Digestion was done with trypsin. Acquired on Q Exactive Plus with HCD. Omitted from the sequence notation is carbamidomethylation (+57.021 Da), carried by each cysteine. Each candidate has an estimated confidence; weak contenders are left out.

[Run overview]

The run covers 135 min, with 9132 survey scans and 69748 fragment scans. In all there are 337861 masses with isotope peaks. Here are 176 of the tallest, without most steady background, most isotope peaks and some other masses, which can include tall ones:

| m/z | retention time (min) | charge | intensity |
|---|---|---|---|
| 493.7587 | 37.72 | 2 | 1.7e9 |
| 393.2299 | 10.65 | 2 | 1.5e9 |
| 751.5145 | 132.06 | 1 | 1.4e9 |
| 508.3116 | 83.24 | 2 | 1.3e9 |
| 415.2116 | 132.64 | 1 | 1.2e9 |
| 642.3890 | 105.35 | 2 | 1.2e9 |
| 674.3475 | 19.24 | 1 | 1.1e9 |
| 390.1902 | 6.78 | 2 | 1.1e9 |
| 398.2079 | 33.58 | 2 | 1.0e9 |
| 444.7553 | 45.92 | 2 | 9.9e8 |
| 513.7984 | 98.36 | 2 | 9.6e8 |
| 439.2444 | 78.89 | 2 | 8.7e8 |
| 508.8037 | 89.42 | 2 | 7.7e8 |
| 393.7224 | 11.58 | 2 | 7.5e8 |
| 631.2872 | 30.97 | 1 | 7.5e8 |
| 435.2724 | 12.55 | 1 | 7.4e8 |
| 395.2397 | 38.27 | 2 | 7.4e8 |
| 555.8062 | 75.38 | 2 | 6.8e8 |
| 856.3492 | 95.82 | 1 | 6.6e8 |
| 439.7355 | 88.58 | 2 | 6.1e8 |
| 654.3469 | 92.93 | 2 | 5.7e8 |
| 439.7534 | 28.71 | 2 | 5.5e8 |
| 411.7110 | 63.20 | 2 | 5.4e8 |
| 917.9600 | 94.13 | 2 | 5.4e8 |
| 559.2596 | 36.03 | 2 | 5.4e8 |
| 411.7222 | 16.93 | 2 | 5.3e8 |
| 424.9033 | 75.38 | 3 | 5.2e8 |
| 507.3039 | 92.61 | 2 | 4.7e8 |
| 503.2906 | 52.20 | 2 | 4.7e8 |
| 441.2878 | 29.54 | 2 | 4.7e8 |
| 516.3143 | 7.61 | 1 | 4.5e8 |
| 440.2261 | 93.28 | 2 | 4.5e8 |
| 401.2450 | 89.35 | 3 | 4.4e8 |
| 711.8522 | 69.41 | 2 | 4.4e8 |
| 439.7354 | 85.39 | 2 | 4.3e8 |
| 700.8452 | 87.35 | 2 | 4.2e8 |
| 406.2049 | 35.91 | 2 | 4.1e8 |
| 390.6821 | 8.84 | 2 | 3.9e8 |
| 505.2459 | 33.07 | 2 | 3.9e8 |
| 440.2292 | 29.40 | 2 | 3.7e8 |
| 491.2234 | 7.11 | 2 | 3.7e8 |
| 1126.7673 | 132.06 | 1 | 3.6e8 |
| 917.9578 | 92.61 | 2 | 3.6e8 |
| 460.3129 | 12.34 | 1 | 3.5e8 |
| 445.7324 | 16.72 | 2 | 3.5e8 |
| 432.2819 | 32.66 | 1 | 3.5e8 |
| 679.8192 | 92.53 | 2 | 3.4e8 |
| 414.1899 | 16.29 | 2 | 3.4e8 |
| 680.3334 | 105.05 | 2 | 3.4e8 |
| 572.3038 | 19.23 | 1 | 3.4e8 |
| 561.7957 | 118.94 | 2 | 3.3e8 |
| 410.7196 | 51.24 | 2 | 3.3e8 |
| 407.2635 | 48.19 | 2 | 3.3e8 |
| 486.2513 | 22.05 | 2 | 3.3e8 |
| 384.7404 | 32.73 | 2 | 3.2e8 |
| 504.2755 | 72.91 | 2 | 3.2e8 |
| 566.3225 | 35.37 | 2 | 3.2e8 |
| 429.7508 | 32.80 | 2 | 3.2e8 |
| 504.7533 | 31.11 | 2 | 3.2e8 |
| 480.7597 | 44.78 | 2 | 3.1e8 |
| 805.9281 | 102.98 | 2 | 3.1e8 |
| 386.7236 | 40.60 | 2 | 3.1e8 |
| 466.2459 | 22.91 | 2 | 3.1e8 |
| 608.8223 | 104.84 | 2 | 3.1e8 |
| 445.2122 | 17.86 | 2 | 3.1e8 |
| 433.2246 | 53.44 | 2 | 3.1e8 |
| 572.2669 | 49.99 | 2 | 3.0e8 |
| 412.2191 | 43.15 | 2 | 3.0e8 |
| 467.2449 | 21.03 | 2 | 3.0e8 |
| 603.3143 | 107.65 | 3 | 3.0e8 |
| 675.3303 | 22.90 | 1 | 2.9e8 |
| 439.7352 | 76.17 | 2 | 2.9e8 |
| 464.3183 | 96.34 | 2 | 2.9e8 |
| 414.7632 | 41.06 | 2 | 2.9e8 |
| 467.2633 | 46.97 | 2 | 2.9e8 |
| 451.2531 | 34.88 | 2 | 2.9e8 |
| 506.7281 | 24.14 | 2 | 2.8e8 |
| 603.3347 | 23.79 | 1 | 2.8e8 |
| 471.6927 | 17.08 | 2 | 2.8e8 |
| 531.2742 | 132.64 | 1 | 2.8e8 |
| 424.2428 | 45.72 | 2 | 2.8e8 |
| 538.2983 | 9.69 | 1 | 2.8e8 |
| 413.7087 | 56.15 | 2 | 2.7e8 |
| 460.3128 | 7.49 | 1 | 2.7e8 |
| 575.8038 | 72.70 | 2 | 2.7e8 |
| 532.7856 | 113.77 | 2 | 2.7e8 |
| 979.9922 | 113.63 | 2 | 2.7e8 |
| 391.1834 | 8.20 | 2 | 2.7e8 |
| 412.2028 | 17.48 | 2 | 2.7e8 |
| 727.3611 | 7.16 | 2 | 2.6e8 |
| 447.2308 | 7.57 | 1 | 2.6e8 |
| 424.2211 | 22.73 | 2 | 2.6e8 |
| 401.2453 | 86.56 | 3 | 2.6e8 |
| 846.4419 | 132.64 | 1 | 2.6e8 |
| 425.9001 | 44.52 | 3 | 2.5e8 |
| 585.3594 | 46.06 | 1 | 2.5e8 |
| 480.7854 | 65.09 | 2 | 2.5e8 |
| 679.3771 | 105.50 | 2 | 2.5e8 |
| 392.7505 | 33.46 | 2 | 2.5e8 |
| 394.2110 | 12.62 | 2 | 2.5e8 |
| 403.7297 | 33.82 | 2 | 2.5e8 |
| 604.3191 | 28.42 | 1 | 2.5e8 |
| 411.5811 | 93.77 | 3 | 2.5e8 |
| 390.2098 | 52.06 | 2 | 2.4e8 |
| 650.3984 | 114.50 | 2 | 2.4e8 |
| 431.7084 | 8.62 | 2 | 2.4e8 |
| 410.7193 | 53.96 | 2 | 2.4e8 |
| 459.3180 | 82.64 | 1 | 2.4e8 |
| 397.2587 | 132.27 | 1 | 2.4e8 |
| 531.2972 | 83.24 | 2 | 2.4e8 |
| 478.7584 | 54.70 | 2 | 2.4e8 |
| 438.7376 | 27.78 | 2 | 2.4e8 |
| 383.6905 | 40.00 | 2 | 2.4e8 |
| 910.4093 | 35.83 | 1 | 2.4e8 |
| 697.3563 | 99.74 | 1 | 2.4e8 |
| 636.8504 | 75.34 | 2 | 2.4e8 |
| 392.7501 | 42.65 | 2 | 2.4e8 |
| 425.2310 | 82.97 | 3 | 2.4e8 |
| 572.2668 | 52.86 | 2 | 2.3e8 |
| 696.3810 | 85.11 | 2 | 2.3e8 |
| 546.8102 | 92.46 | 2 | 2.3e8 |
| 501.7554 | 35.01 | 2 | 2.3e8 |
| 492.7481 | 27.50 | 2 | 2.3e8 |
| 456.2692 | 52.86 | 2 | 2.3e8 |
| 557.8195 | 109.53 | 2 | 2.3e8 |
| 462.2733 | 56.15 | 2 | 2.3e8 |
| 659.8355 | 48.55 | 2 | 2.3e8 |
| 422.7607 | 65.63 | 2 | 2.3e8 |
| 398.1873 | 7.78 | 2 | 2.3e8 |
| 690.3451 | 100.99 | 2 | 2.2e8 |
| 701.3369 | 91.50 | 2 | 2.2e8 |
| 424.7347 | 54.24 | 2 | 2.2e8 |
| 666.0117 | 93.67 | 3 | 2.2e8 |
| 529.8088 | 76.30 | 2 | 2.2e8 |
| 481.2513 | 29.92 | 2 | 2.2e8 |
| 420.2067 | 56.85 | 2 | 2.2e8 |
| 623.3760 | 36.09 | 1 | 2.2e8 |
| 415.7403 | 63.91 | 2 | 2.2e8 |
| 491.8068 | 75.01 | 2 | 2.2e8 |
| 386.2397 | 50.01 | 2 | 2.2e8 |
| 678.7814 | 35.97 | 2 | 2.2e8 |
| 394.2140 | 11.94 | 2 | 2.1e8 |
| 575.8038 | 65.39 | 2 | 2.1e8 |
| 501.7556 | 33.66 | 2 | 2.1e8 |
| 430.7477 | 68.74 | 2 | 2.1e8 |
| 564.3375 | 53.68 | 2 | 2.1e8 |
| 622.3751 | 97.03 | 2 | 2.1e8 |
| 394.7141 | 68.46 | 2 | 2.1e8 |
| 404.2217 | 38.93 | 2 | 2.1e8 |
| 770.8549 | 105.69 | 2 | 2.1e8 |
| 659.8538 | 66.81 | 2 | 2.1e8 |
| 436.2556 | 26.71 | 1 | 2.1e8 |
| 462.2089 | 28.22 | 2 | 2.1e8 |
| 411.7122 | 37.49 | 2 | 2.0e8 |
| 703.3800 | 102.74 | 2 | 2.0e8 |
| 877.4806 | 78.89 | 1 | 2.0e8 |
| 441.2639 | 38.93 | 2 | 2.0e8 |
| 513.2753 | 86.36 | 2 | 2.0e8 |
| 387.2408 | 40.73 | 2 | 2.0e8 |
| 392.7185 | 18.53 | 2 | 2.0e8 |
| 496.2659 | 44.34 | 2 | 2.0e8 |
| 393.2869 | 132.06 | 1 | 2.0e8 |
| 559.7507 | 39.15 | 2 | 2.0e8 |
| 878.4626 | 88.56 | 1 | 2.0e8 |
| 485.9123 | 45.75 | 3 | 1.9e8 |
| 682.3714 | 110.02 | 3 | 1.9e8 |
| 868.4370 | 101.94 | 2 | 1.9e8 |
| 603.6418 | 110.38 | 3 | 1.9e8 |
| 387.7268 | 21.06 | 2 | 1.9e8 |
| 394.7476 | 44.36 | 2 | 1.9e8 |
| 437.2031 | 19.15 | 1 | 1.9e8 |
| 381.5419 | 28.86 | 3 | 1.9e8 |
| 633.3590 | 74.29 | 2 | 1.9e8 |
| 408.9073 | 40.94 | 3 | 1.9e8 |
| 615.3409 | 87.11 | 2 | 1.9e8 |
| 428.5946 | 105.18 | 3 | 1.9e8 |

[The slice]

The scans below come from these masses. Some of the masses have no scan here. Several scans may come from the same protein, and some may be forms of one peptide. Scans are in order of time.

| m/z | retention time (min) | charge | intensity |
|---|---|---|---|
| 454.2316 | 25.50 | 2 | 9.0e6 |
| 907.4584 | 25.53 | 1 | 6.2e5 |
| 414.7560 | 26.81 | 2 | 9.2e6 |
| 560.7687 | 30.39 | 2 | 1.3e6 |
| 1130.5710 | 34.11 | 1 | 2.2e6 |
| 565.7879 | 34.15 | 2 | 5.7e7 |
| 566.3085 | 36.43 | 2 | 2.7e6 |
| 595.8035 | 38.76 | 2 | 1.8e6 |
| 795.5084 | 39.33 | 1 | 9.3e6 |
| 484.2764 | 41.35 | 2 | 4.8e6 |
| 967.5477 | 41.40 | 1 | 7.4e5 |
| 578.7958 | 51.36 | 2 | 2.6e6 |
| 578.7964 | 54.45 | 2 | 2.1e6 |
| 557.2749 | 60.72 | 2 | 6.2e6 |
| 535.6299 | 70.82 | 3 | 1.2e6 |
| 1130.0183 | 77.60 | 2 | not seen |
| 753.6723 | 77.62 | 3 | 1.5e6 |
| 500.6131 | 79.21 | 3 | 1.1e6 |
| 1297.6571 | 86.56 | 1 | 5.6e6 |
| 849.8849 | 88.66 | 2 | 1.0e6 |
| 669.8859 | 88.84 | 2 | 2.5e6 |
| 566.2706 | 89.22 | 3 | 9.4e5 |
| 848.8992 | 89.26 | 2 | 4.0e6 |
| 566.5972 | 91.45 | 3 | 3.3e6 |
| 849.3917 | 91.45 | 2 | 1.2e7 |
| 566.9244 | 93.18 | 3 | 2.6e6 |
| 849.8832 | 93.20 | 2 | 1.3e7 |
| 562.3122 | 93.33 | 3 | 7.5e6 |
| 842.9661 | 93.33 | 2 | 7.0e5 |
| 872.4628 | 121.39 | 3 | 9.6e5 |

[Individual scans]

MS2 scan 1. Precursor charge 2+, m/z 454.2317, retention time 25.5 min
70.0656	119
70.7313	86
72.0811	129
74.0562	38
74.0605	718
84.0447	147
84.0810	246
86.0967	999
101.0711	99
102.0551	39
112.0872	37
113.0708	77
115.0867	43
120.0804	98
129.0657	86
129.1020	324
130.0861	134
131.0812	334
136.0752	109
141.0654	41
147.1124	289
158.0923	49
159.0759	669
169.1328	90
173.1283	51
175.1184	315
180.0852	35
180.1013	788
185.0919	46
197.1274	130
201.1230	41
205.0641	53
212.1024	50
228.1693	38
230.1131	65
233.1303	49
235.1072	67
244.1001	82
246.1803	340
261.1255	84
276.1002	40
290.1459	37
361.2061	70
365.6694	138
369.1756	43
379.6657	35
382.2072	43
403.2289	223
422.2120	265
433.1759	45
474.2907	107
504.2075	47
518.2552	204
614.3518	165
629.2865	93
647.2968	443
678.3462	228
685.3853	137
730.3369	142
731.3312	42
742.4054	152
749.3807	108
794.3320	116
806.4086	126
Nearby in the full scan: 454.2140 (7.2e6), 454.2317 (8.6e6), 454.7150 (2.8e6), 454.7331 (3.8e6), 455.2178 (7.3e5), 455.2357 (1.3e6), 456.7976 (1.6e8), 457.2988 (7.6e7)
Matched peaks: 147.1124 (y(1)); 246.1803 (y(2)); 361.2061 (y(3)); 474.2907 (y(4)); 678.3462 (y(6)); 749.3807 (y(7)); 806.4086 (y(8)); 159.0759 (b(2)); 230.1131 (b(3)); 129.1020 (y(1)-H2O); 130.0861 (y(1)-NH3); 228.1693 (y(2)-H2O); 614.3518 (y(6)-CH4SO); 685.3853 (y(7)-CH4SO); 742.4054 (y(8)-CH4SO); 141.0654 (b(2)-H2O); 212.1024 (b(3)-H2O); 74.0605 (a(1)); 131.0812 (a(2)); 101.0711 (internal-GA-CO); 129.0657 (internal-GA); 205.0641 (internal-GM[Oxidation]); 233.1303 (internal-M[Oxidation]L-CO); 261.1255 (internal-M[Oxidation]L); 276.1002 (internal-AGM[Oxidation]); 433.1759 (internal-GM[Oxidation]LD); 72.0811 (V immonium); 84.0810 (K-NH3 immonium); 86.0967 (L/I immonium)
Shortlist:
* TGAGM[Oxidation]LDVK: very strong, 99%

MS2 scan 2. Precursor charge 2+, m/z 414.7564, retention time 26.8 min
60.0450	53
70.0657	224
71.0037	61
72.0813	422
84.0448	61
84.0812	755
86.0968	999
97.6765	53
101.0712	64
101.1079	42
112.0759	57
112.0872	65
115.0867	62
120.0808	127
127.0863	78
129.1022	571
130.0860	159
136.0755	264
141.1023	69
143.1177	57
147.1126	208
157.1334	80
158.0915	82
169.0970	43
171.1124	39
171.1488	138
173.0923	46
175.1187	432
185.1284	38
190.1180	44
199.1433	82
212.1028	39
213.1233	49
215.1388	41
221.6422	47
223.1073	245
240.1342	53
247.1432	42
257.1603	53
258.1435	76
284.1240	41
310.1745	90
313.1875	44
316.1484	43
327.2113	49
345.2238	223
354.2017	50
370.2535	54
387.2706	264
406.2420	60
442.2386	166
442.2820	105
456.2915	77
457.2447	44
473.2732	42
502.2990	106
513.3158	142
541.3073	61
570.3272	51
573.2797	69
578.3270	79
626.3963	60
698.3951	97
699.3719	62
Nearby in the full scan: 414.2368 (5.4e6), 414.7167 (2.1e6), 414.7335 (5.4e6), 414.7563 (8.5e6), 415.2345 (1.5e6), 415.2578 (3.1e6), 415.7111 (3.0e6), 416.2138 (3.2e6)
Matched peaks: 175.1187 (y(1)); 387.2706 (y(3)); 502.2990 (y(4)); 171.1124 (b(2)); 327.2113 (b(3)); 442.2386 (b(4)); 541.3073 (b(5)); 158.0915 (y(1)-NH3); 698.3951 (y(6)-NH3); 143.1177 (a(2)); 513.3158 (a(5)); 406.2420 (precursor-NH3(2+)); 72.0813 (V immonium); 86.0968 (L/I immonium); 112.0872 (R-NH3 immonium)
Shortlist:
* IGRN[Deamidated]VLR: strong, 95%

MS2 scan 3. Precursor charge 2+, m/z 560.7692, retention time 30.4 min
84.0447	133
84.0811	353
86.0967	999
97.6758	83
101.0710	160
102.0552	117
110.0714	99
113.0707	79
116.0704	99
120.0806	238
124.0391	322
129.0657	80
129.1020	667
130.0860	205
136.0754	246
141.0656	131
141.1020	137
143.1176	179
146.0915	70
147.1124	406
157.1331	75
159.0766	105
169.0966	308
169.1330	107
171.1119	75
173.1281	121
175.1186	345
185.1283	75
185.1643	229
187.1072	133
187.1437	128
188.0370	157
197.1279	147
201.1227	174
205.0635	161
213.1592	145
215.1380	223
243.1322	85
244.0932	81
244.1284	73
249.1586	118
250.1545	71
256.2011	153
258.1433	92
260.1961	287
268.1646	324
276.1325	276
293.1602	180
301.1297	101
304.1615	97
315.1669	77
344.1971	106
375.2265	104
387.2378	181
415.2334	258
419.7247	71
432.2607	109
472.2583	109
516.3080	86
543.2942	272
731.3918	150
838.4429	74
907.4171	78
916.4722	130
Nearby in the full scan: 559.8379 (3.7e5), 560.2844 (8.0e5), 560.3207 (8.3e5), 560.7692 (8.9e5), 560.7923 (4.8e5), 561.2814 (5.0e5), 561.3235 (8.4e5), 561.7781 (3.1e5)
Matched peaks: 147.1124 (y(1)); 260.1961 (y(2)); 375.2265 (y(3)); 731.3918 (y(6)); 916.4722 (y(8)); 205.0635 (b(2)); 129.1020 (y(1)-H2O); 130.0860 (y(1)-NH3); 141.0656 (b(2)-CH4SO); 84.0447 (Q-NH3 immonium); 84.0811 (K-NH3 immonium); 86.0967 (L/I immonium); 101.0710 (Q immonium)
Shortlist:
* GM[Oxidation]GQDQIDIK: strong, 85%

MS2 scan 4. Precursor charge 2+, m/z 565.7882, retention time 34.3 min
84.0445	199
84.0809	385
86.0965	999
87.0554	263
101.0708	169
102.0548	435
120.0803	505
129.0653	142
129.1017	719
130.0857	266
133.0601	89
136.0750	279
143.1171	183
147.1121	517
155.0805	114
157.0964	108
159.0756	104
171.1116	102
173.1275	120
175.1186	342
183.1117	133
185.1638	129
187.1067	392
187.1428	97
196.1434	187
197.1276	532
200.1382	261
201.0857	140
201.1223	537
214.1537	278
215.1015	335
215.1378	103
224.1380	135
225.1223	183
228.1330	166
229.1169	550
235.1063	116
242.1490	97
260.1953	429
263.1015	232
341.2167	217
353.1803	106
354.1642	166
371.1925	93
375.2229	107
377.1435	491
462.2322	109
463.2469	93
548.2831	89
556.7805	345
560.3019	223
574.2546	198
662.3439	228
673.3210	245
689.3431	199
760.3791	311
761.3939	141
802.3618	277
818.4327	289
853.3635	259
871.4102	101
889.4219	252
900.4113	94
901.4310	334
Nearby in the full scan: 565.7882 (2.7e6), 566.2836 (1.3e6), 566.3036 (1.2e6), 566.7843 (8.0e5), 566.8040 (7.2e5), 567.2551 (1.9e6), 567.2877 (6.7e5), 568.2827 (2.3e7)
Matched peaks: 147.1121 (y(1)); 260.1953 (y(2)); 375.2229 (y(3)); 560.3019 (y(5)); 689.3431 (y(6)); 760.3791 (y(7)); 889.4219 (y(8)); 242.1490 (b(2)); 371.1925 (b(3)); 129.1017 (y(1)-H2O); 130.0857 (y(1)-NH3); 871.4102 (y(8)-H2O); 224.1380 (b(2)-H2O); 225.1223 (b(2)-NH3); 353.1803 (b(3)-H2O); 354.1642 (b(3)-NH3); 853.3635 (b(8)-H2O); 101.0708 (a(1)); 214.1537 (a(2)); 556.7805 (precursor-H2O(2+)); 84.0445 (E-H2O immonium); 84.0809 (K-NH3 immonium); 86.0965 (L/I immonium); 87.0554 (N immonium); 102.0548 (E immonium)
Shortlist:
* QLEAENADLK: very strong, 99%

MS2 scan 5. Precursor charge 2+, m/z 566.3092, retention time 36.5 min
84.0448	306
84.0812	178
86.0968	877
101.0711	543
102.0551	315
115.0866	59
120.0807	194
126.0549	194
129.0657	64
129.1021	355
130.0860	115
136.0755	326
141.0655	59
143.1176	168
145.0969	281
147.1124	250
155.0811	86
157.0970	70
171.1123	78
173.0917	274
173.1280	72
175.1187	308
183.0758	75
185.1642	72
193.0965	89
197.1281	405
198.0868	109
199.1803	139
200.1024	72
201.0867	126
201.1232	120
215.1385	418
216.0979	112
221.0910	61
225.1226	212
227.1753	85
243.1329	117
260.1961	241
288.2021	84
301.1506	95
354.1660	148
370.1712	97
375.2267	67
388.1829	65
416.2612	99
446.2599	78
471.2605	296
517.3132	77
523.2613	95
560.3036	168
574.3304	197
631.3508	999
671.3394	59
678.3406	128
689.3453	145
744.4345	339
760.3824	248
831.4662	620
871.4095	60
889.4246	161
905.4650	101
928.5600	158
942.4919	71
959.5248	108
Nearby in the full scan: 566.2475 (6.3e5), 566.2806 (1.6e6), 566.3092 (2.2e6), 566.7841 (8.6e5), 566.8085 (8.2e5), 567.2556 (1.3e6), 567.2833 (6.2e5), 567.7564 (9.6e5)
Matched peaks: 175.1187 (y(1)); 288.2021 (y(2)); 416.2612 (y(4)); 517.3132 (y(5)); 574.3304 (y(6)); 631.3508 (y(7)); 744.4345 (y(8)); 831.4662 (y(9)); 959.5248 (y(10)); 173.0917 (b(2)); 301.1506 (b(3)); 388.1829 (b(4)); 942.4919 (y(10)-NH3); 471.2605 (y(10)-H2O(2+)); 155.0811 (b(2)-H2O); 370.1712 (b(4)-H2O); 145.0969 (a(2)); 129.0657 (internal-GA); 143.1176 (internal-LG-CO); 171.1123 (internal-LG); 173.1280 (internal-SL-CO); 198.0868 (internal-QS-H2O); 200.1024 (internal-AQ); 201.1232 (internal-SL); 216.0979 (internal-QS); 84.0448 (Q-NH3 immonium); 86.0968 (L/I immonium); 101.0711 (Q immonium)
Shortlist:
* TAQSLGGTGALR: very strong, 99%

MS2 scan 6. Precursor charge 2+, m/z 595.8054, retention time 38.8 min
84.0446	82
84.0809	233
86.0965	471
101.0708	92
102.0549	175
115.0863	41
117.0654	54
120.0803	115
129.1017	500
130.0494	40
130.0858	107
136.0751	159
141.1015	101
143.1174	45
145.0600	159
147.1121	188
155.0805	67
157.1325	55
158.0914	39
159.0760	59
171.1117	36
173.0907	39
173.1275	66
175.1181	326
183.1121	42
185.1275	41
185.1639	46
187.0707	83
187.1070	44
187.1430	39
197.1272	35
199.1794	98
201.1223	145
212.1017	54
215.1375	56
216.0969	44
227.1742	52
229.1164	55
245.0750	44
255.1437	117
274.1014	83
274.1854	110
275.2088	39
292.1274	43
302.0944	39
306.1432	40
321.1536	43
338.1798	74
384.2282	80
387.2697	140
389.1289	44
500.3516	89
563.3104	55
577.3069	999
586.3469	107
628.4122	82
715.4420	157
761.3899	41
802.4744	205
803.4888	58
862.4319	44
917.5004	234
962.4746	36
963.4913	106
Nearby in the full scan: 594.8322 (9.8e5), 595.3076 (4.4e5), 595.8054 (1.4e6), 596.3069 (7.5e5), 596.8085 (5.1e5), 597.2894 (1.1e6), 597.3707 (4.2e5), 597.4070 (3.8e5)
Matched peaks: 175.1181 (y(1)); 274.1854 (y(2)); 387.2697 (y(3)); 500.3516 (y(4)); 628.4122 (y(5)); 715.4420 (y(6)); 802.4744 (y(7)); 917.5004 (y(8)); 145.0600 (b(2)); 274.1014 (b(3)); 389.1289 (b(4)); 158.0914 (y(1)-NH3); 117.0654 (a(2)); 302.0944 (internal-GED); 84.0446 (E-H2O immonium); 86.0965 (L/I immonium); 101.0708 (Q immonium); 102.0549 (E immonium)
Shortlist:
* SGEDSSQIIVR: very strong, 99%

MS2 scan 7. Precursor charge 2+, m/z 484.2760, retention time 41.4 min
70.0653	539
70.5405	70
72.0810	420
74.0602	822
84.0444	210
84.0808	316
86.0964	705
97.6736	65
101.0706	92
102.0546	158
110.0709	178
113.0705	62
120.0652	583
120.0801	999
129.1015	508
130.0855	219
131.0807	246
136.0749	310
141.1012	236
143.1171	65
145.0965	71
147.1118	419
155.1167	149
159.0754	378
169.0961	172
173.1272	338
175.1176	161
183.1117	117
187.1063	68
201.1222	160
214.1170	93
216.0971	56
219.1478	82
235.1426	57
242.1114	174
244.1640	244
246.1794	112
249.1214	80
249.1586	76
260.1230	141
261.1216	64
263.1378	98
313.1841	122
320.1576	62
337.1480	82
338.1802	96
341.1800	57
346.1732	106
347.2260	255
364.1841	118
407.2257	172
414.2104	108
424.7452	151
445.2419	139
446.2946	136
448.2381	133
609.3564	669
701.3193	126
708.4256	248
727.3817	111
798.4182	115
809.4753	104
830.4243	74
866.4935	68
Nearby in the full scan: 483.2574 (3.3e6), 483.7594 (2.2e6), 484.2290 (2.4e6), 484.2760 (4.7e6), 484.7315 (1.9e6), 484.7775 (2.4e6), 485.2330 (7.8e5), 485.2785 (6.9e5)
Matched peaks: 147.1118 (y(1)); 246.1794 (y(2)); 347.2260 (y(3)); 446.2946 (y(4)); 609.3564 (y(5)); 708.4256 (y(6)); 809.4753 (y(7)); 866.4935 (y(8)); 159.0754 (b(2)); 260.1230 (b(3)); 129.1015 (y(1)-H2O); 130.0855 (y(1)-NH3); 424.7452 (y(8)-H2O(2+)); 242.1114 (b(3)-H2O); 341.1800 (b(4)-H2O); 74.0602 (a(1)); 131.0807 (a(2)); 346.1732 (internal-TVY-H2O); 364.1841 (internal-TVY); 72.0810 (V immonium); 84.0808 (K-NH3 immonium); 136.0749 (Y immonium)
Shortlist:
* TGTVYVTVK: very strong, 99%

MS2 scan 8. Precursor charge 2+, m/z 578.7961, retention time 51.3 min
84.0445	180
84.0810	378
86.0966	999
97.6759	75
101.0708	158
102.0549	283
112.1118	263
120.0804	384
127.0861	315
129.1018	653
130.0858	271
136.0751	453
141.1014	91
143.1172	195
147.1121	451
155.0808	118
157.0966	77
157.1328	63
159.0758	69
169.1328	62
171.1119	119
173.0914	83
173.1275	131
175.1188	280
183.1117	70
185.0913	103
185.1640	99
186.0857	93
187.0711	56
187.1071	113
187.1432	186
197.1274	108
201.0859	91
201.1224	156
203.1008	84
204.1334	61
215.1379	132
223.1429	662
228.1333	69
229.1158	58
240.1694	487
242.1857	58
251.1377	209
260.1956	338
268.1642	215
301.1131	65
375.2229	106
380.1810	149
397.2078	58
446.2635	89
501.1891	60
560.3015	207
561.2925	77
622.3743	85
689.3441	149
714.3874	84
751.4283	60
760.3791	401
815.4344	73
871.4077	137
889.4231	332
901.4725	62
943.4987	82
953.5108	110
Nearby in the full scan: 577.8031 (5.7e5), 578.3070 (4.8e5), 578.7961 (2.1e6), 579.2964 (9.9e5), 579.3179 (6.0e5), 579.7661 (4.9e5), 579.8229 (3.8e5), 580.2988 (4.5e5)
Compared with scan 4, the neutral mass is about 26.02 Da heavier. Shared peaks include scan 4's y(1), y(2), y(3), y(5), y(6), y(7) and y(8). Moved by the same mass: scan 4's b(2) to 268.1642, b(3) to 397.2078.
Matched peaks: 147.1121 (y(1)); 260.1956 (y(2)); 375.2229 (y(3)); 446.2635 (y(4)); 560.3015 (y(5)); 689.3441 (y(6)); 760.3791 (y(7)); 889.4231 (y(8)); 155.0808 (b(1)); 268.1642 (b(2)); 397.2078 (b(3)); 129.1018 (y(1)-H2O); 130.0858 (y(1)-NH3); 242.1857 (y(2)-H2O); 871.4077 (y(8)-H2O); 251.1377 (b(2)-NH3); 380.1810 (b(3)-NH3); 127.0861 (a(1)); 240.1694 (a(2)); 159.0758 (internal-AD-CO); 173.0914 (internal-EA-CO); 186.0857 (internal-NA); 187.0711 (internal-AD); 201.0859 (internal-EA); 201.1224 (internal-DL-CO); 229.1158 (internal-DL); 301.1131 (internal-NAD); 84.0445 (E-H2O immonium); 84.0810 (K-NH3 immonium); 86.0966 (L/I immonium); 101.0708 (Q immonium); 102.0549 (E immonium)
Shortlist:
* [Delta:H(2)C(2)]-QLEAENADLK: strong, 85%

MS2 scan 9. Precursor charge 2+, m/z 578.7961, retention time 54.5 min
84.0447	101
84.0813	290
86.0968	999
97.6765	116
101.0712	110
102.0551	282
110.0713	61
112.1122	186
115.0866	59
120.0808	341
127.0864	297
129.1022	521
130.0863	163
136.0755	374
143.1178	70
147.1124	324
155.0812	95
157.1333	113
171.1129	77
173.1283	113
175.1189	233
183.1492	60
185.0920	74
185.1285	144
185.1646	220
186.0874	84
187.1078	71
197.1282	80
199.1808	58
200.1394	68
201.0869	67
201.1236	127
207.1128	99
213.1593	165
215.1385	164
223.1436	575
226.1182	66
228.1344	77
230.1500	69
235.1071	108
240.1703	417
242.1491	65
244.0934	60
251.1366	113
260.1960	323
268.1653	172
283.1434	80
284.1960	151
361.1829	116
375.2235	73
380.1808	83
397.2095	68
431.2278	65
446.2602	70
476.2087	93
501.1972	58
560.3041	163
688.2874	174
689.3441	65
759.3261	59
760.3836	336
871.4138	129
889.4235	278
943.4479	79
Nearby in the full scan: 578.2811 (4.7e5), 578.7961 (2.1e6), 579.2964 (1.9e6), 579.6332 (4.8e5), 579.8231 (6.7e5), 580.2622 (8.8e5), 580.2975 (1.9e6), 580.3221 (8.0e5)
Same precursor as scan 8, but 3 min later. Shared peaks include scan 8's y(1), y(2), y(3), y(4), y(5), y(6), y(7) and y(8).
Matched peaks: 147.1124 (y(1)); 260.1960 (y(2)); 375.2235 (y(3)); 446.2602 (y(4)); 560.3041 (y(5)); 689.3441 (y(6)); 760.3836 (y(7)); 889.4235 (y(8)); 155.0812 (b(1)); 268.1653 (b(2)); 397.2095 (b(3)); 129.1022 (y(1)-H2O); 130.0863 (y(1)-NH3); 871.4138 (y(8)-H2O); 251.1366 (b(2)-NH3); 380.1808 (b(3)-NH3); 127.0864 (a(1)); 240.1703 (a(2)); 84.0447 (E-H2O immonium); 84.0813 (K-NH3 immonium); 86.0968 (L/I immonium); 101.0712 (Q immonium); 102.0551 (E immonium)
Shortlist:
* [Delta:H(2)C(2)]-QLEAENADLK: strong, 85%

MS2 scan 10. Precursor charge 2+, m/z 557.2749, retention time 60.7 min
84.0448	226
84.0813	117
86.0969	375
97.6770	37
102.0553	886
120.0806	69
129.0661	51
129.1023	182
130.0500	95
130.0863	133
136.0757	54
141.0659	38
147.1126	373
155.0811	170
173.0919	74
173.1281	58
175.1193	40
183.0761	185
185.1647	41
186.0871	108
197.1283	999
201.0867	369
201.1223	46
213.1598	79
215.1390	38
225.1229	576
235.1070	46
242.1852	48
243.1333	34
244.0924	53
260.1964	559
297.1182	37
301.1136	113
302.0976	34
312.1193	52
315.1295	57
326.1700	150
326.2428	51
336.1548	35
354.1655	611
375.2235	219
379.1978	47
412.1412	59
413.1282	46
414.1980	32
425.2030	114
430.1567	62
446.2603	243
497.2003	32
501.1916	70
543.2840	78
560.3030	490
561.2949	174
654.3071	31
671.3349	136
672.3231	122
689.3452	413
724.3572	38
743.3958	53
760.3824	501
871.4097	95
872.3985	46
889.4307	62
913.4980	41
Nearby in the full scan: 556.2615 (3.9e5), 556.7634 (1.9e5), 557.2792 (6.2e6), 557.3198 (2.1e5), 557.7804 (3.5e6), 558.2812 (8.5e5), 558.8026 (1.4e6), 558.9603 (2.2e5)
Against scan 4, the neutral mass is about 17.03 Da lighter. The peaks in common include that scan's y(1), y(2), y(3), y(5), y(6), y(7) and y(8). Moved by the same mass: that scan's b(2) to 225.1229, b(3) to 354.1655.
Matched peaks: 147.1126 (y(1)); 260.1964 (y(2)); 375.2235 (y(3)); 446.2603 (y(4)); 560.3030 (y(5)); 689.3452 (y(6)); 760.3824 (y(7)); 889.4307 (y(8)); 225.1229 (b(2)); 354.1655 (b(3)); 425.2030 (b(4)); 129.1023 (y(1)-H2O); 130.0863 (y(1)-NH3); 242.1852 (y(2)-H2O); 671.3349 (y(6)-H2O); 672.3231 (y(6)-NH3); 871.4097 (y(8)-H2O); 872.3985 (y(8)-NH3); 336.1548 (b(3)-H2O); 84.0448 (a(1)); 197.1283 (a(2)); 326.1700 (a(3)); 173.0919 (internal-EA-CO); 183.0761 (internal-EA-H2O); 186.0871 (internal-NA); 201.0867 (internal-EA); 215.1390 (internal-LE-CO); 243.1333 (internal-LE); 244.0924 (internal-EN); 297.1182 (internal-AEN-H2O); 301.1136 (internal-NAD); 315.1295 (internal-AEN); 414.1980 (internal-NADL); 430.1567 (internal-ENAD); 84.0813 (K-NH3 immonium); 86.0969 (L/I immonium); 102.0553 (E immonium)
Shortlist:
* [Gln->pyro-Glu]-QLEAENADLK: very strong, 99%

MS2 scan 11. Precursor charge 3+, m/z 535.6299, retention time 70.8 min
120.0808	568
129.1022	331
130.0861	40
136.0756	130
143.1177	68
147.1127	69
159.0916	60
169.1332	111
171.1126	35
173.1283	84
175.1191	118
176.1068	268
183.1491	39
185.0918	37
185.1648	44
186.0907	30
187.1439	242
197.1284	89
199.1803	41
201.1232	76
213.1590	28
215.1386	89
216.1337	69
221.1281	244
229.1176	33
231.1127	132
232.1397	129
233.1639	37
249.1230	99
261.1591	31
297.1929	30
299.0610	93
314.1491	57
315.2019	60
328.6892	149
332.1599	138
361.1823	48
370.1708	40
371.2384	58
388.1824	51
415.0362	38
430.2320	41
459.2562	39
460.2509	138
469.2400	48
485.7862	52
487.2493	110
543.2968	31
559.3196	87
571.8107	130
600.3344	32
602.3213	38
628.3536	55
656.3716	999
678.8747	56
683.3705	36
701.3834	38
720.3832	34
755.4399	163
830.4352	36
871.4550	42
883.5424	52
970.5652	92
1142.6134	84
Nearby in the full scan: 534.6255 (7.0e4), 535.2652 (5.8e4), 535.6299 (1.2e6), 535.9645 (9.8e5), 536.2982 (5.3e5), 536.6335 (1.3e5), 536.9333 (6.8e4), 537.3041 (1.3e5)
Matched peaks: 175.1191 (y(1)); 232.1397 (y(2)); 361.1823 (y(3)); 460.2509 (y(4)); 559.3196 (y(5)); 656.3716 (y(6)); 328.6892 (y(6)(2+)); 755.4399 (y(7)); 883.5424 (y(8)); 970.5652 (y(9)); 485.7862 (y(9)(2+)); 543.2968 (y(10)(2+)); 1142.6134 (y(11)); 571.8107 (y(11)(2+)); 628.3536 (y(12)(2+)); 678.8747 (y(13)(2+)); 249.1230 (b(2)); 231.1127 (b(2)-H2O); 332.1599 (b(3)-H2O); 221.1281 (a(2)); 143.1177 (internal-IG-CO); 169.1332 (internal-VP-CO); 171.1126 (internal-IG); 187.1439 (internal-TI-CO); 197.1284 (internal-VP); 201.1232 (internal-VE-CO); 215.1386 (internal-TI); 216.1337 (internal-SK); 229.1176 (internal-VE); 297.1929 (internal-SKV-H2O); 315.2019 (internal-SKV); 388.1824 (internal-GDSK); 430.2320 (internal-DSKV); 120.0808 (F immonium)
Shortlist:
* FTTIGDSKVPVVEGR: strong, 90%

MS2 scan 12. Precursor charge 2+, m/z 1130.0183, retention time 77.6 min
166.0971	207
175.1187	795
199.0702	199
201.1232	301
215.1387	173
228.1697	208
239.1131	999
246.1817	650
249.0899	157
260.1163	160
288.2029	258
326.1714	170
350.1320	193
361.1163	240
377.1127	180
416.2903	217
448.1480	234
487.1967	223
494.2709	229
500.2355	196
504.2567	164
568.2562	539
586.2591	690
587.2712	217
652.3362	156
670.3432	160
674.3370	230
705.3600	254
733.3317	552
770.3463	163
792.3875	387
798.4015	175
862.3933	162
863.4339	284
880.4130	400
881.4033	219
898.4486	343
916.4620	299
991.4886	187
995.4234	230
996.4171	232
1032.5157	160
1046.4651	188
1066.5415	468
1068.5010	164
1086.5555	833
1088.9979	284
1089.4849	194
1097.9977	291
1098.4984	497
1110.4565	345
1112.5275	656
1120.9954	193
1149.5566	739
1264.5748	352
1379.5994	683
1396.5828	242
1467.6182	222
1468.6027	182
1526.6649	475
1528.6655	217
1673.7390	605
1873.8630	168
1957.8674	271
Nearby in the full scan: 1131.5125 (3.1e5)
Matched peaks: 246.1817 (y(2)); 416.2903 (y(4)); 705.3600 (y(6)); 792.3875 (y(7)); 863.4339 (y(8)); 991.4886 (y(9)); 1149.5566 (y(11)); 1264.5748 (y(12)); 1379.5994 (y(13)); 1526.6649 (y(14)); 1673.7390 (y(15)); 1873.8630 (y(17)); 239.1131 (b(2)); 487.1967 (b(4)); 586.2591 (b(5)); 733.3317 (b(6)); 880.4130 (b(7)); 995.4234 (b(8)); 1110.4565 (b(9)); 1396.5828 (b(12)); 1467.6182 (b(13)); 228.1697 (y(2)-H2O); 568.2562 (b(5)-H2O); 862.3933 (b(7)-H2O); 1120.9954 (precursor-H2O(2+)); 201.1232 (internal-TV); 249.0899 (internal-TM[Oxidation]); 361.1163 (internal-CEA); 377.1127 (internal-SCE); 448.1480 (internal-ASCE)
Shortlist:
* HTM[Oxidation]TVFFDDGTQASCEAVVK: strong, 90%

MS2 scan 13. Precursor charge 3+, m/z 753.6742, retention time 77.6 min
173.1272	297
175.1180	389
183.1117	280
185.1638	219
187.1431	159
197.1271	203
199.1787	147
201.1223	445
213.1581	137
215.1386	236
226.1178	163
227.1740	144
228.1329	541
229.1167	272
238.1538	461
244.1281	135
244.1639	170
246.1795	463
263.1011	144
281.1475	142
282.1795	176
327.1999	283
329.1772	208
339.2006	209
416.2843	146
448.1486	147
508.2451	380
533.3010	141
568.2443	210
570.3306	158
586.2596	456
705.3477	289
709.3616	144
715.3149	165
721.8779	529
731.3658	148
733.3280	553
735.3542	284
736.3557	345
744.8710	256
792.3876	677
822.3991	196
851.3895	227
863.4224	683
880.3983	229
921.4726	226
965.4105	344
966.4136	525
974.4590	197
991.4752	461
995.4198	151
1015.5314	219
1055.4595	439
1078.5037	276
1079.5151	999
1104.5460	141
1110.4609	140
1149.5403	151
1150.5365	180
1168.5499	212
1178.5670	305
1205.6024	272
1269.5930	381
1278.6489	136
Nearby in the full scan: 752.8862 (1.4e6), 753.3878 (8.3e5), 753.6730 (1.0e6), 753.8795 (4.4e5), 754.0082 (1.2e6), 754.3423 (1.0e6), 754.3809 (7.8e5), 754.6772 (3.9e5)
The same neutral mass as scan 12, at another charge and at about the same time. The peaks in common include scan 12's b(9), y(2), y(4), y(6), y(7), y(8), y(9) and y(11).
Matched peaks: 246.1795 (y(2)); 173.1272 (y(3)(2+)); 416.2843 (y(4)); 705.3477 (y(6)); 792.3876 (y(7)); 863.4224 (y(8)); 991.4752 (y(9)); 1149.5403 (y(11)); 586.2596 (b(5)); 733.3280 (b(6)); 880.3983 (b(7)); 995.4198 (b(8)); 1110.4609 (b(9)); 974.4590 (y(9)-NH3); 568.2443 (b(5)-H2O); 715.3149 (b(6)-H2O); 448.1486 (internal-ASCE); 1150.5365 (y(11) isotope)
Shortlist:
* HTM[Oxidation]TVFFDDGTQASCEAVVK: very strong, 99%

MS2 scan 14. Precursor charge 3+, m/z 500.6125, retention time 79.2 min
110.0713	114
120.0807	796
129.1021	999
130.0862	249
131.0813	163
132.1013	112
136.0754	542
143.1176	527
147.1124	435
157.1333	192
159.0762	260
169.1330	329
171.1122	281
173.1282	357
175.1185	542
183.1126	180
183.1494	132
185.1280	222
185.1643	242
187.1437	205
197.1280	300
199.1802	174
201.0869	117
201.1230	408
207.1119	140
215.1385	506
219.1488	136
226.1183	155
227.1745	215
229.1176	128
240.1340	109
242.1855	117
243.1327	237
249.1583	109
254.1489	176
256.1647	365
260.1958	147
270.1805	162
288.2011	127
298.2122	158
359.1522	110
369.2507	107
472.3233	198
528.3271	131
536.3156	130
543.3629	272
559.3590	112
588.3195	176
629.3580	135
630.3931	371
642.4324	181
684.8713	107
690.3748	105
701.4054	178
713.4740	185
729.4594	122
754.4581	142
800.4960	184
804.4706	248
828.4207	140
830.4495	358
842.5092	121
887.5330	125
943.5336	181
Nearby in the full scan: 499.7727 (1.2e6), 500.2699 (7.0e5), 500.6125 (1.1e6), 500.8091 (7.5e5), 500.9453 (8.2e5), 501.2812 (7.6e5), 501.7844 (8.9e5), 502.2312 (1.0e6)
Matched peaks: 175.1185 (y(1)); 588.3195 (y(4)); 701.4054 (y(5)); 830.4495 (y(6)); 943.5336 (y(7)); 536.3156 (y(8)(2+)); 243.1327 (b(2)); 684.8713 (y(11)-H2O(2+)); 215.1385 (a(2)); 110.0713 (H immonium); 136.0754 (Y immonium)
Shortlist:
* LEADKIELYLHR: very strong, 99%
Probably co-isolated: SAEAVAALLR, 2+, precursor 500.79. Ions: 159.0762 (b(2)); 288.2011 (y(2)); 359.1522 (b(4)); 472.3233 (y(4)); 543.3629 (y(5)); 842.5092 (y(8))

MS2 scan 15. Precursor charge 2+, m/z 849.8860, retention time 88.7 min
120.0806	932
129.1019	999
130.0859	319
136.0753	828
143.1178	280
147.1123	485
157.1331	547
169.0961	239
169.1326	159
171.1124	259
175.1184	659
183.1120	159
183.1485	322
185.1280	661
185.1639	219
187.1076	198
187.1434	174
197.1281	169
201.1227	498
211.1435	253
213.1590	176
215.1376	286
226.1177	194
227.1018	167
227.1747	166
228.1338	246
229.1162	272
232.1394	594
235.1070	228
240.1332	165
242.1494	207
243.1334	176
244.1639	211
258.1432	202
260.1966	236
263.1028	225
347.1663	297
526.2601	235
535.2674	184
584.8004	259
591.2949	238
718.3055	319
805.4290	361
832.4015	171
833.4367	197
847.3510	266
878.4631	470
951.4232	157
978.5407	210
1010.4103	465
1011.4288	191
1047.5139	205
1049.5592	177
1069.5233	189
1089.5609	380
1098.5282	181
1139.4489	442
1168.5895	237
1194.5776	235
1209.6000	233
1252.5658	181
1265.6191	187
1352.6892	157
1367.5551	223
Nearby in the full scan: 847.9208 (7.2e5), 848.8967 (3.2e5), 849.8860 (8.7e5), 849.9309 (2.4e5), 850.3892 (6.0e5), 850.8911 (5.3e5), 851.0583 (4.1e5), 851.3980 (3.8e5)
Matched peaks: 175.1184 (y(1)); 232.1394 (y(2)); 347.1663 (y(3)); 718.3055 (y(7)); 847.3510 (y(8)); 1010.4103 (y(9)); 1139.4489 (y(10)); 1367.5551 (y(12)); 185.1280 (b(2)); 157.1331 (a(2)); 120.0806 (F immonium); 136.0753 (Y immonium)
Shortlist:
* AIFN[Deamidated]LEYEANADN[Deamidated]GR: very strong, 98%

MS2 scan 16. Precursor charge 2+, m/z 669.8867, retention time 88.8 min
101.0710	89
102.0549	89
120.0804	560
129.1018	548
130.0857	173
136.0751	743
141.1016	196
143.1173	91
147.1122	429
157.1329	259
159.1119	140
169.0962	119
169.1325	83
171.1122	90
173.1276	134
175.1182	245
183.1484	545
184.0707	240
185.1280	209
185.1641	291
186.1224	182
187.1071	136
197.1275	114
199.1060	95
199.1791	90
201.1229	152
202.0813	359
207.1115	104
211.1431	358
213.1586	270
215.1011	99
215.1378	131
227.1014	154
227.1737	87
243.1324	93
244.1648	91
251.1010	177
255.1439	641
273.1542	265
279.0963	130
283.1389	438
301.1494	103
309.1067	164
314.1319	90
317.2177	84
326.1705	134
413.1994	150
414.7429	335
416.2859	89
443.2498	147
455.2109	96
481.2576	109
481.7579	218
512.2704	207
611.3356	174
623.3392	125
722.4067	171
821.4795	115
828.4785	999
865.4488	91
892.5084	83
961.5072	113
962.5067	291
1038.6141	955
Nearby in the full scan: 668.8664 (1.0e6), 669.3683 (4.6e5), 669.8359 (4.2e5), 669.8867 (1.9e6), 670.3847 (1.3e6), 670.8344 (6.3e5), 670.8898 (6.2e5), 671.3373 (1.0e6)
Matched peaks: 147.1122 (y(1)); 317.2177 (y(3)); 416.2859 (y(4)); 828.4785 (y(8)); 414.7429 (y(8)(2+)); 1038.6141 (y(10)); 202.0813 (b(3)); 301.1494 (b(4)); 129.1018 (y(1)-H2O); 130.0857 (y(1)-NH3); 201.1229 (y(2)-NH3); 184.0707 (b(3)-H2O); 283.1389 (b(4)-H2O); 273.1542 (a(4)); 314.1319 (internal-PTD); 413.1994 (internal-PTDV); 512.2704 (internal-PTDVV); 611.3356 (internal-PTDVVV); 623.3392 (internal-PLPTDV)
Shortlist:
* GGSVPLPTDVVVAK: strong, 90%

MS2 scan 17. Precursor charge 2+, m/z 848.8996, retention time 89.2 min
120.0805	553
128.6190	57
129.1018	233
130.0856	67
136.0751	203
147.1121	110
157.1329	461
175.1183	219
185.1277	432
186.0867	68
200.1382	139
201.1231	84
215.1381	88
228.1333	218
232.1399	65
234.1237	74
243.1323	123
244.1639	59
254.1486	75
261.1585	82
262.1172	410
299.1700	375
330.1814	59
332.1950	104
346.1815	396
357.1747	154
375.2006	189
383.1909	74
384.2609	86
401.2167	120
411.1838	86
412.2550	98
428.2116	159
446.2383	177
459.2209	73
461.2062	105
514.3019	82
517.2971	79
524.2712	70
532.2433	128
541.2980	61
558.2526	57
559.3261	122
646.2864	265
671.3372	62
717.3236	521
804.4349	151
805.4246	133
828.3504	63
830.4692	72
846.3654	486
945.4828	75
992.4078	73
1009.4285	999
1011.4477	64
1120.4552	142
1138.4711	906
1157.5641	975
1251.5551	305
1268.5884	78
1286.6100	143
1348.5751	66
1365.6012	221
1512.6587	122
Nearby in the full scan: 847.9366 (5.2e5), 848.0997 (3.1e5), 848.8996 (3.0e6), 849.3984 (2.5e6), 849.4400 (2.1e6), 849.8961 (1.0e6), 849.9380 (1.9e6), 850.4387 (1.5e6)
Compared with scan 15, this peptide measures about 1.97 Da lighter. Shared peaks include that scan's b(2), y(1) and y(2). Moved by the same mass: that scan's y(12) to 1365.6012.
Matched peaks: 175.1183 (y(1)); 232.1399 (y(2)); 346.1815 (y(3)); 461.2062 (y(4)); 532.2433 (y(5)); 646.2864 (y(6)); 717.3236 (y(7)); 846.3654 (y(8)); 1009.4285 (y(9)); 1138.4711 (y(10)); 1251.5551 (y(11)); 1365.6012 (y(12)); 1512.6587 (y(13)); 185.1277 (b(2)); 332.1950 (b(3)); 446.2383 (b(4)); 559.3261 (b(5)); 828.3504 (y(8)-H2O); 992.4078 (y(9)-NH3); 1120.4552 (y(10)-H2O); 1348.5751 (y(12)-NH3); 671.3372 (b(6)-NH3); 157.1329 (a(2)); 186.0867 (internal-AN); 200.1382 (internal-NL-CO); 215.1381 (internal-LE-CO); 228.1333 (internal-NL); 234.1237 (internal-FN-CO); 243.1323 (internal-LE); 261.1585 (internal-IF); 262.1172 (internal-FN); 357.1747 (internal-NLE); 375.2006 (internal-IFN); 120.0805 (F immonium); 136.0751 (Y immonium)
Shortlist:
* AIFNLEYEANADNGR: very strong, 99%

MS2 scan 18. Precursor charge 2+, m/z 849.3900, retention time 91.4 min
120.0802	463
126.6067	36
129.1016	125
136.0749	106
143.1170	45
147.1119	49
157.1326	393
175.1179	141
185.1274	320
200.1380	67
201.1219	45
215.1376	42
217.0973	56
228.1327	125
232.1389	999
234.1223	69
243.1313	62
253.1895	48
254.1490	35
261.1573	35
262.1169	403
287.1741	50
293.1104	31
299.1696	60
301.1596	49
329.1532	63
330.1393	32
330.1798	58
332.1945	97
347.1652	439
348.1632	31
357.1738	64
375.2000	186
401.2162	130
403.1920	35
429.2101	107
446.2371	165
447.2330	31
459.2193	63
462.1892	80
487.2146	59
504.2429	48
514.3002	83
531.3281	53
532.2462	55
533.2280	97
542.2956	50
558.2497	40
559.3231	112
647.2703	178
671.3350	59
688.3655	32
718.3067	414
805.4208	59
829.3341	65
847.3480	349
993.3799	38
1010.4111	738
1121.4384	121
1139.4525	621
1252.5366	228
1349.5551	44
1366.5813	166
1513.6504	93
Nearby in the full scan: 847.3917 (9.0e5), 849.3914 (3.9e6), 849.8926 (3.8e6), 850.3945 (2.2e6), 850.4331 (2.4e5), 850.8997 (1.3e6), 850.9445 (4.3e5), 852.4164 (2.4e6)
Compared with scan 15, this peptide measures about 0.99 Da lighter. Shared peaks include that scan's b(2), y(1), y(2), y(3), y(7), y(8), y(9) and y(10). Moved by the same mass: that scan's y(12) to 1366.5813.
Matched peaks: 175.1179 (y(1)); 232.1389 (y(2)); 347.1652 (y(3)); 462.1892 (y(4)); 533.2280 (y(5)); 647.2703 (y(6)); 718.3067 (y(7)); 847.3480 (y(8)); 1010.4111 (y(9)); 1139.4525 (y(10)); 1252.5366 (y(11)); 1366.5813 (y(12)); 1513.6504 (y(13)); 185.1274 (b(2)); 332.1945 (b(3)); 446.2371 (b(4)); 559.3231 (b(5)); 688.3655 (b(6)); 329.1532 (y(3)-H2O); 330.1393 (y(3)-NH3); 829.3341 (y(8)-H2O); 993.3799 (y(9)-NH3); 1121.4384 (y(10)-H2O); 1349.5551 (y(12)-NH3); 429.2101 (b(4)-NH3); 542.2956 (b(5)-NH3); 671.3350 (b(6)-NH3); 157.1326 (a(2)); 531.3281 (a(5)); 200.1380 (internal-NL-CO); 215.1376 (internal-LE-CO); 228.1327 (internal-NL); 234.1223 (internal-FN-CO); 243.1313 (internal-LE); 261.1573 (internal-IF); 262.1169 (internal-FN); 293.1104 (internal-EY); 357.1738 (internal-NLE); 375.2000 (internal-IFN); 504.2429 (internal-FNLE); 120.0802 (F immonium); 136.0749 (Y immonium)
Shortlist:
* AIFNLEYEANADN[Deamidated]GR: very strong, 99%

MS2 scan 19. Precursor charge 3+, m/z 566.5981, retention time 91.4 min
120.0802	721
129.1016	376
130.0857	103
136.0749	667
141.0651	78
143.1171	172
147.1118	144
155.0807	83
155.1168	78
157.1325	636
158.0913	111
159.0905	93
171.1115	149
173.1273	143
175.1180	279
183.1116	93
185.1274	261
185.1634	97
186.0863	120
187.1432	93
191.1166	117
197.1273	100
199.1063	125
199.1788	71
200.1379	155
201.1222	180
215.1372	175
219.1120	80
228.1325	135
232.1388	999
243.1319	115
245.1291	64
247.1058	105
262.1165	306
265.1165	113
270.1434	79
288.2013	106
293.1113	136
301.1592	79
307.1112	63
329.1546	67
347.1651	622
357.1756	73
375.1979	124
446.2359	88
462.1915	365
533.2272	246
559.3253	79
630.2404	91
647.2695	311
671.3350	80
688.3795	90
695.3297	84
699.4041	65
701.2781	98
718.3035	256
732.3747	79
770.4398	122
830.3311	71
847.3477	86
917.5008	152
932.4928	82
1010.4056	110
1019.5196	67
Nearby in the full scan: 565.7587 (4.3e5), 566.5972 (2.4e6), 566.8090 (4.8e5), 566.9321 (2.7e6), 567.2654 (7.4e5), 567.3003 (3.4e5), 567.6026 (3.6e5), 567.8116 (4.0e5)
Same neutral mass as scan 18, in a different charge state and at about the same time. Recurring here: that scan's y(2), y(3), y(4), y(5), y(6), y(7), y(8) and y(9).
Matched peaks: 175.1180 (y(1)); 232.1388 (y(2)); 347.1651 (y(3)); 462.1915 (y(4)); 533.2272 (y(5)); 647.2695 (y(6)); 718.3035 (y(7)); 847.3477 (y(8)); 1010.4056 (y(9)); 185.1274 (b(2)); 446.2359 (b(4)); 559.3253 (b(5)); 158.0913 (y(1)-NH3); 329.1546 (y(3)-H2O); 630.2404 (y(6)-NH3); 701.2781 (y(7)-NH3); 671.3350 (b(6)-NH3); 157.1325 (a(2)); 186.0863 (internal-AN); 200.1379 (internal-NL-CO); 215.1372 (internal-LE-CO); 228.1325 (internal-NL); 243.1319 (internal-LE); 262.1165 (internal-FN); 265.1165 (internal-EY-CO); 293.1113 (internal-EY); 357.1756 (internal-NLE); 375.1979 (internal-IFN); 120.0802 (F immonium); 136.0749 (Y immonium)
Shortlist:
* AIFNLEYEANADN[Deamidated]GR: very strong, 99%

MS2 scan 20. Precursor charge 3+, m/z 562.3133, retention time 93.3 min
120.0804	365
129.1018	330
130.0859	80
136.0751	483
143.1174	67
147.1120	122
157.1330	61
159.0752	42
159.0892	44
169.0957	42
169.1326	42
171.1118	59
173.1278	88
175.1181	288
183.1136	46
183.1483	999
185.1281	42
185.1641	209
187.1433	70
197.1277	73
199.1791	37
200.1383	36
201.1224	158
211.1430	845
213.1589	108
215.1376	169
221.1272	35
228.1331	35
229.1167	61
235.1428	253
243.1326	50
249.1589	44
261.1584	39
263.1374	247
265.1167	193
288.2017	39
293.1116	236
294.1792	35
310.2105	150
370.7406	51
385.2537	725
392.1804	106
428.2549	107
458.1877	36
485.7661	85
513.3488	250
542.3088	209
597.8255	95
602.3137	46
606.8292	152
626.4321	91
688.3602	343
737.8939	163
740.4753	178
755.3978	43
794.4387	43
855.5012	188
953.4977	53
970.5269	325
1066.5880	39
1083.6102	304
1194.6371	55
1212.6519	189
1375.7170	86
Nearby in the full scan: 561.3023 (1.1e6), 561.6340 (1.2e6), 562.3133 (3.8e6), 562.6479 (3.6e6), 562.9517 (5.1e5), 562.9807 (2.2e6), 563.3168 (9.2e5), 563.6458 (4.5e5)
Matched peaks: 175.1181 (y(1)); 288.2017 (y(2)); 385.2537 (y(3)); 513.3488 (y(4)); 626.4321 (y(5)); 740.4753 (y(6)); 370.7406 (y(6)(2+)); 855.5012 (y(7)); 428.2549 (y(7)(2+)); 970.5269 (y(8)); 485.7661 (y(8)(2+)); 1083.6102 (y(9)); 542.3088 (y(9)(2+)); 1212.6519 (y(10)); 606.8292 (y(10)(2+)); 1375.7170 (y(11)); 688.3602 (y(11)(2+)); 737.8939 (y(12)(2+)); 794.4387 (y(13)(2+)); 211.1430 (b(2)); 310.2105 (b(3)); 602.3137 (b(5)); 953.4977 (y(8)-NH3); 1066.5880 (y(9)-NH3); 1194.6371 (y(10)-H2O); 597.8255 (y(10)-H2O(2+)); 183.1483 (a(2)); 185.1641 (internal-LV-CO); 200.1383 (internal-NL-CO); 201.1224 (internal-LD-CO); 213.1589 (internal-LV); 215.1376 (internal-EL-CO); 228.1331 (internal-NL); 229.1167 (internal-LD); 235.1428 (internal-VY-CO); 243.1326 (internal-EL); 263.1374 (internal-VY); 265.1167 (internal-YE-CO); 293.1116 (internal-YE); 392.1804 (internal-VYE); 458.1877 (internal-LDDN); 136.0751 (Y immonium)
Shortlist:
* PLVYELDDNLKPIR: very strong, 99%

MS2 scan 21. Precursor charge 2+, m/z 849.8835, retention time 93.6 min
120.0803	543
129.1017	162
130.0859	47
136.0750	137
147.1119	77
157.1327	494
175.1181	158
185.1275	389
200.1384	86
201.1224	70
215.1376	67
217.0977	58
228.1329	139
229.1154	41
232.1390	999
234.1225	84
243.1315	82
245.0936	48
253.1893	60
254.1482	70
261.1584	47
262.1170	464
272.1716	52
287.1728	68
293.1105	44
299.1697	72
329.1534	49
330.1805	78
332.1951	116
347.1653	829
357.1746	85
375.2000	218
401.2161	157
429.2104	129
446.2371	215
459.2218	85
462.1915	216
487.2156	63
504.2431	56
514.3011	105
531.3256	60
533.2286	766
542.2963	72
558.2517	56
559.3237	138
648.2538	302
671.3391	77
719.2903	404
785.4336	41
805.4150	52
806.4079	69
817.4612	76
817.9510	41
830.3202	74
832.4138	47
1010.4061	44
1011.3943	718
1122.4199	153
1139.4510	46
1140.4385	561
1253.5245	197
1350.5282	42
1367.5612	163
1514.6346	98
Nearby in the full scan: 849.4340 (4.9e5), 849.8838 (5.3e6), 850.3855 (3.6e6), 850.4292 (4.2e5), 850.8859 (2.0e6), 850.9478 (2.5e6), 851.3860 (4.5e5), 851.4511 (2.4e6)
Same precursor as scan 15, but 5 min later. A modification may sit on another residue here, which would move the fragments between the two sites. The peaks in common include that scan's b(2), y(1), y(2), y(3) and y(12).
Matched peaks: 175.1181 (y(1)); 232.1390 (y(2)); 347.1653 (y(3)); 462.1915 (y(4)); 533.2286 (y(5)); 648.2538 (y(6)); 719.2903 (y(7)); 1011.3943 (y(9)); 1140.4385 (y(10)); 1253.5245 (y(11)); 1367.5612 (y(12)); 1514.6346 (y(13)); 185.1275 (b(2)); 332.1951 (b(3)); 446.2371 (b(4)); 559.3237 (b(5)); 329.1534 (y(3)-H2O); 830.3202 (y(8)-H2O); 1122.4199 (y(10)-H2O); 1350.5282 (y(12)-NH3); 429.2104 (b(4)-NH3); 542.2963 (b(5)-NH3); 671.3391 (b(6)-NH3); 157.1327 (a(2)); 531.3256 (a(5)); 200.1384 (internal-NL-CO); 215.1376 (internal-LE-CO); 228.1329 (internal-NL); 234.1225 (internal-FN-CO); 243.1315 (internal-LE); 261.1584 (internal-IF); 262.1170 (internal-FN); 293.1105 (internal-EY); 357.1746 (internal-NLE); 375.2000 (internal-IFN); 504.2431 (internal-FNLE); 120.0803 (F immonium); 136.0750 (Y immonium)
Shortlist:
* AIFNLEYEAN[Deamidated]ADN[Deamidated]GR: very strong, 99%

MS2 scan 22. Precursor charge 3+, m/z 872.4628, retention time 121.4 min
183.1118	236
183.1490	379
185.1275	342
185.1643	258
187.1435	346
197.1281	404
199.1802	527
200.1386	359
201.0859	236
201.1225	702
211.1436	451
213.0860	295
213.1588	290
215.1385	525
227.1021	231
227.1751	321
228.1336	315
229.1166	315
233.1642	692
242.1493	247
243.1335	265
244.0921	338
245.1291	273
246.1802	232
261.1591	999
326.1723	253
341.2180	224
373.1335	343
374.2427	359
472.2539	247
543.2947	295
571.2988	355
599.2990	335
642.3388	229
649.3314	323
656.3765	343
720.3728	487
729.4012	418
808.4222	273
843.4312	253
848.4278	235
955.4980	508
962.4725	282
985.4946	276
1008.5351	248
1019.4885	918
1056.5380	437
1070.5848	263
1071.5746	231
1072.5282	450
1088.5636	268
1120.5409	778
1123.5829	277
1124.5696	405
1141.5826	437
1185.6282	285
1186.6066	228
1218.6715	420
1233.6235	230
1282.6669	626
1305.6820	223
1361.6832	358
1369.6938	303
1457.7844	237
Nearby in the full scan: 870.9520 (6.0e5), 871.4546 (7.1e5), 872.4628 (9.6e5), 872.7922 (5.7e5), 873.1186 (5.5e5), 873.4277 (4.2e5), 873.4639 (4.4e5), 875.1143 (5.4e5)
Matched peaks: 246.1802 (y(2)); 374.2427 (y(3)); 649.3314 (y(5)); 720.3728 (y(6)); 848.4278 (y(7)); 962.4725 (y(8)); 1019.4885 (y(9)); 1120.5409 (y(10)); 1233.6235 (y(11)); 1361.6832 (y(13)); 227.1751 (b(2)); 341.2180 (b(3)); 599.2990 (b(5)); 843.4312 (b(7)); 1141.5826 (b(10)); 656.3765 (y(6)-CH4SO); 955.4980 (y(9)-CH4SO); 1056.5380 (y(10)-CH4SO); 1123.5829 (b(10)-H2O); 1124.5696 (b(10)-NH3); 199.1802 (a(2)); 242.1493 (internal-ALG); 373.1335 (internal-NEE); 472.2539 (internal-PFIN); 543.2947 (internal-PFINA)
Shortlist:
* LLNEEPFINALGALTGNQAM[Oxidation]QQVK: strong, 90%

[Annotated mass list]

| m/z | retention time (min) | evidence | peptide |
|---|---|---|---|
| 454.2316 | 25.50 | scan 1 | TGAGM[Oxidation]LDVK |
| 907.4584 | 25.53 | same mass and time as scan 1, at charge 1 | TGAGM[Oxidation]LDVK |
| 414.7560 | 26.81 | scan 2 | IGRN[Deamidated]VLR |
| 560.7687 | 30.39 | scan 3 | GM[Oxidation]GQDQIDIK |
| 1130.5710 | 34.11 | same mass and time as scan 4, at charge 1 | QLEAENADLK |
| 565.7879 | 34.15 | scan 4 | QLEAENADLK |
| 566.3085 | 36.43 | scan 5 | TAQSLGGTGALR |
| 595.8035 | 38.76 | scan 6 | SGEDSSQIIVR |
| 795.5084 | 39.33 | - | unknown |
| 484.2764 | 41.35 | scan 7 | TGTVYVTVK |
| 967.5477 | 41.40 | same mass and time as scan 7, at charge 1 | TGTVYVTVK |
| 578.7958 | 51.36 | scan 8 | [Delta:H(2)C(2)]-QLEAENADLK |
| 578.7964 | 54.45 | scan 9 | [Delta:H(2)C(2)]-QLEAENADLK |
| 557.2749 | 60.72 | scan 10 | [Gln->pyro-Glu]-QLEAENADLK |
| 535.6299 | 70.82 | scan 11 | FTTIGDSKVPVVEGR |
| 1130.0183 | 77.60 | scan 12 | HTM[Oxidation]TVFFDDGTQASCEAVVK |
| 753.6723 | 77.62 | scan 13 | HTM[Oxidation]TVFFDDGTQASCEAVVK |
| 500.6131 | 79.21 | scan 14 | LEADKIELYLHR |
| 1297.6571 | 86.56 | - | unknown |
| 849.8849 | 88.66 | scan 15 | AIFN[Deamidated]LEYEANADN[Deamidated]GR |
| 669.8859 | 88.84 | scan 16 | GGSVPLPTDVVVAK |
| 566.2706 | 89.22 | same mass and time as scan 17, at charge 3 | AIFNLEYEANADNGR |
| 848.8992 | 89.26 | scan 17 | AIFNLEYEANADNGR |
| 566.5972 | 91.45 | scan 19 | AIFNLEYEANADN[Deamidated]GR |
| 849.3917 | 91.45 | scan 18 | AIFNLEYEANADN[Deamidated]GR |
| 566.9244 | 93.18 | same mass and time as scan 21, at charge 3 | AIFNLEYEAN[Deamidated]ADN[Deamidated]GR |
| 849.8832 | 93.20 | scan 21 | AIFNLEYEAN[Deamidated]ADN[Deamidated]GR |
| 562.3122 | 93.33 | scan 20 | PLVYELDDNLKPIR |
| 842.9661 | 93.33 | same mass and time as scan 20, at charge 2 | PLVYELDDNLKPIR |
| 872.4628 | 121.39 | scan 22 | LLNEEPFINALGALTGNQAM[Oxidation]QQVK |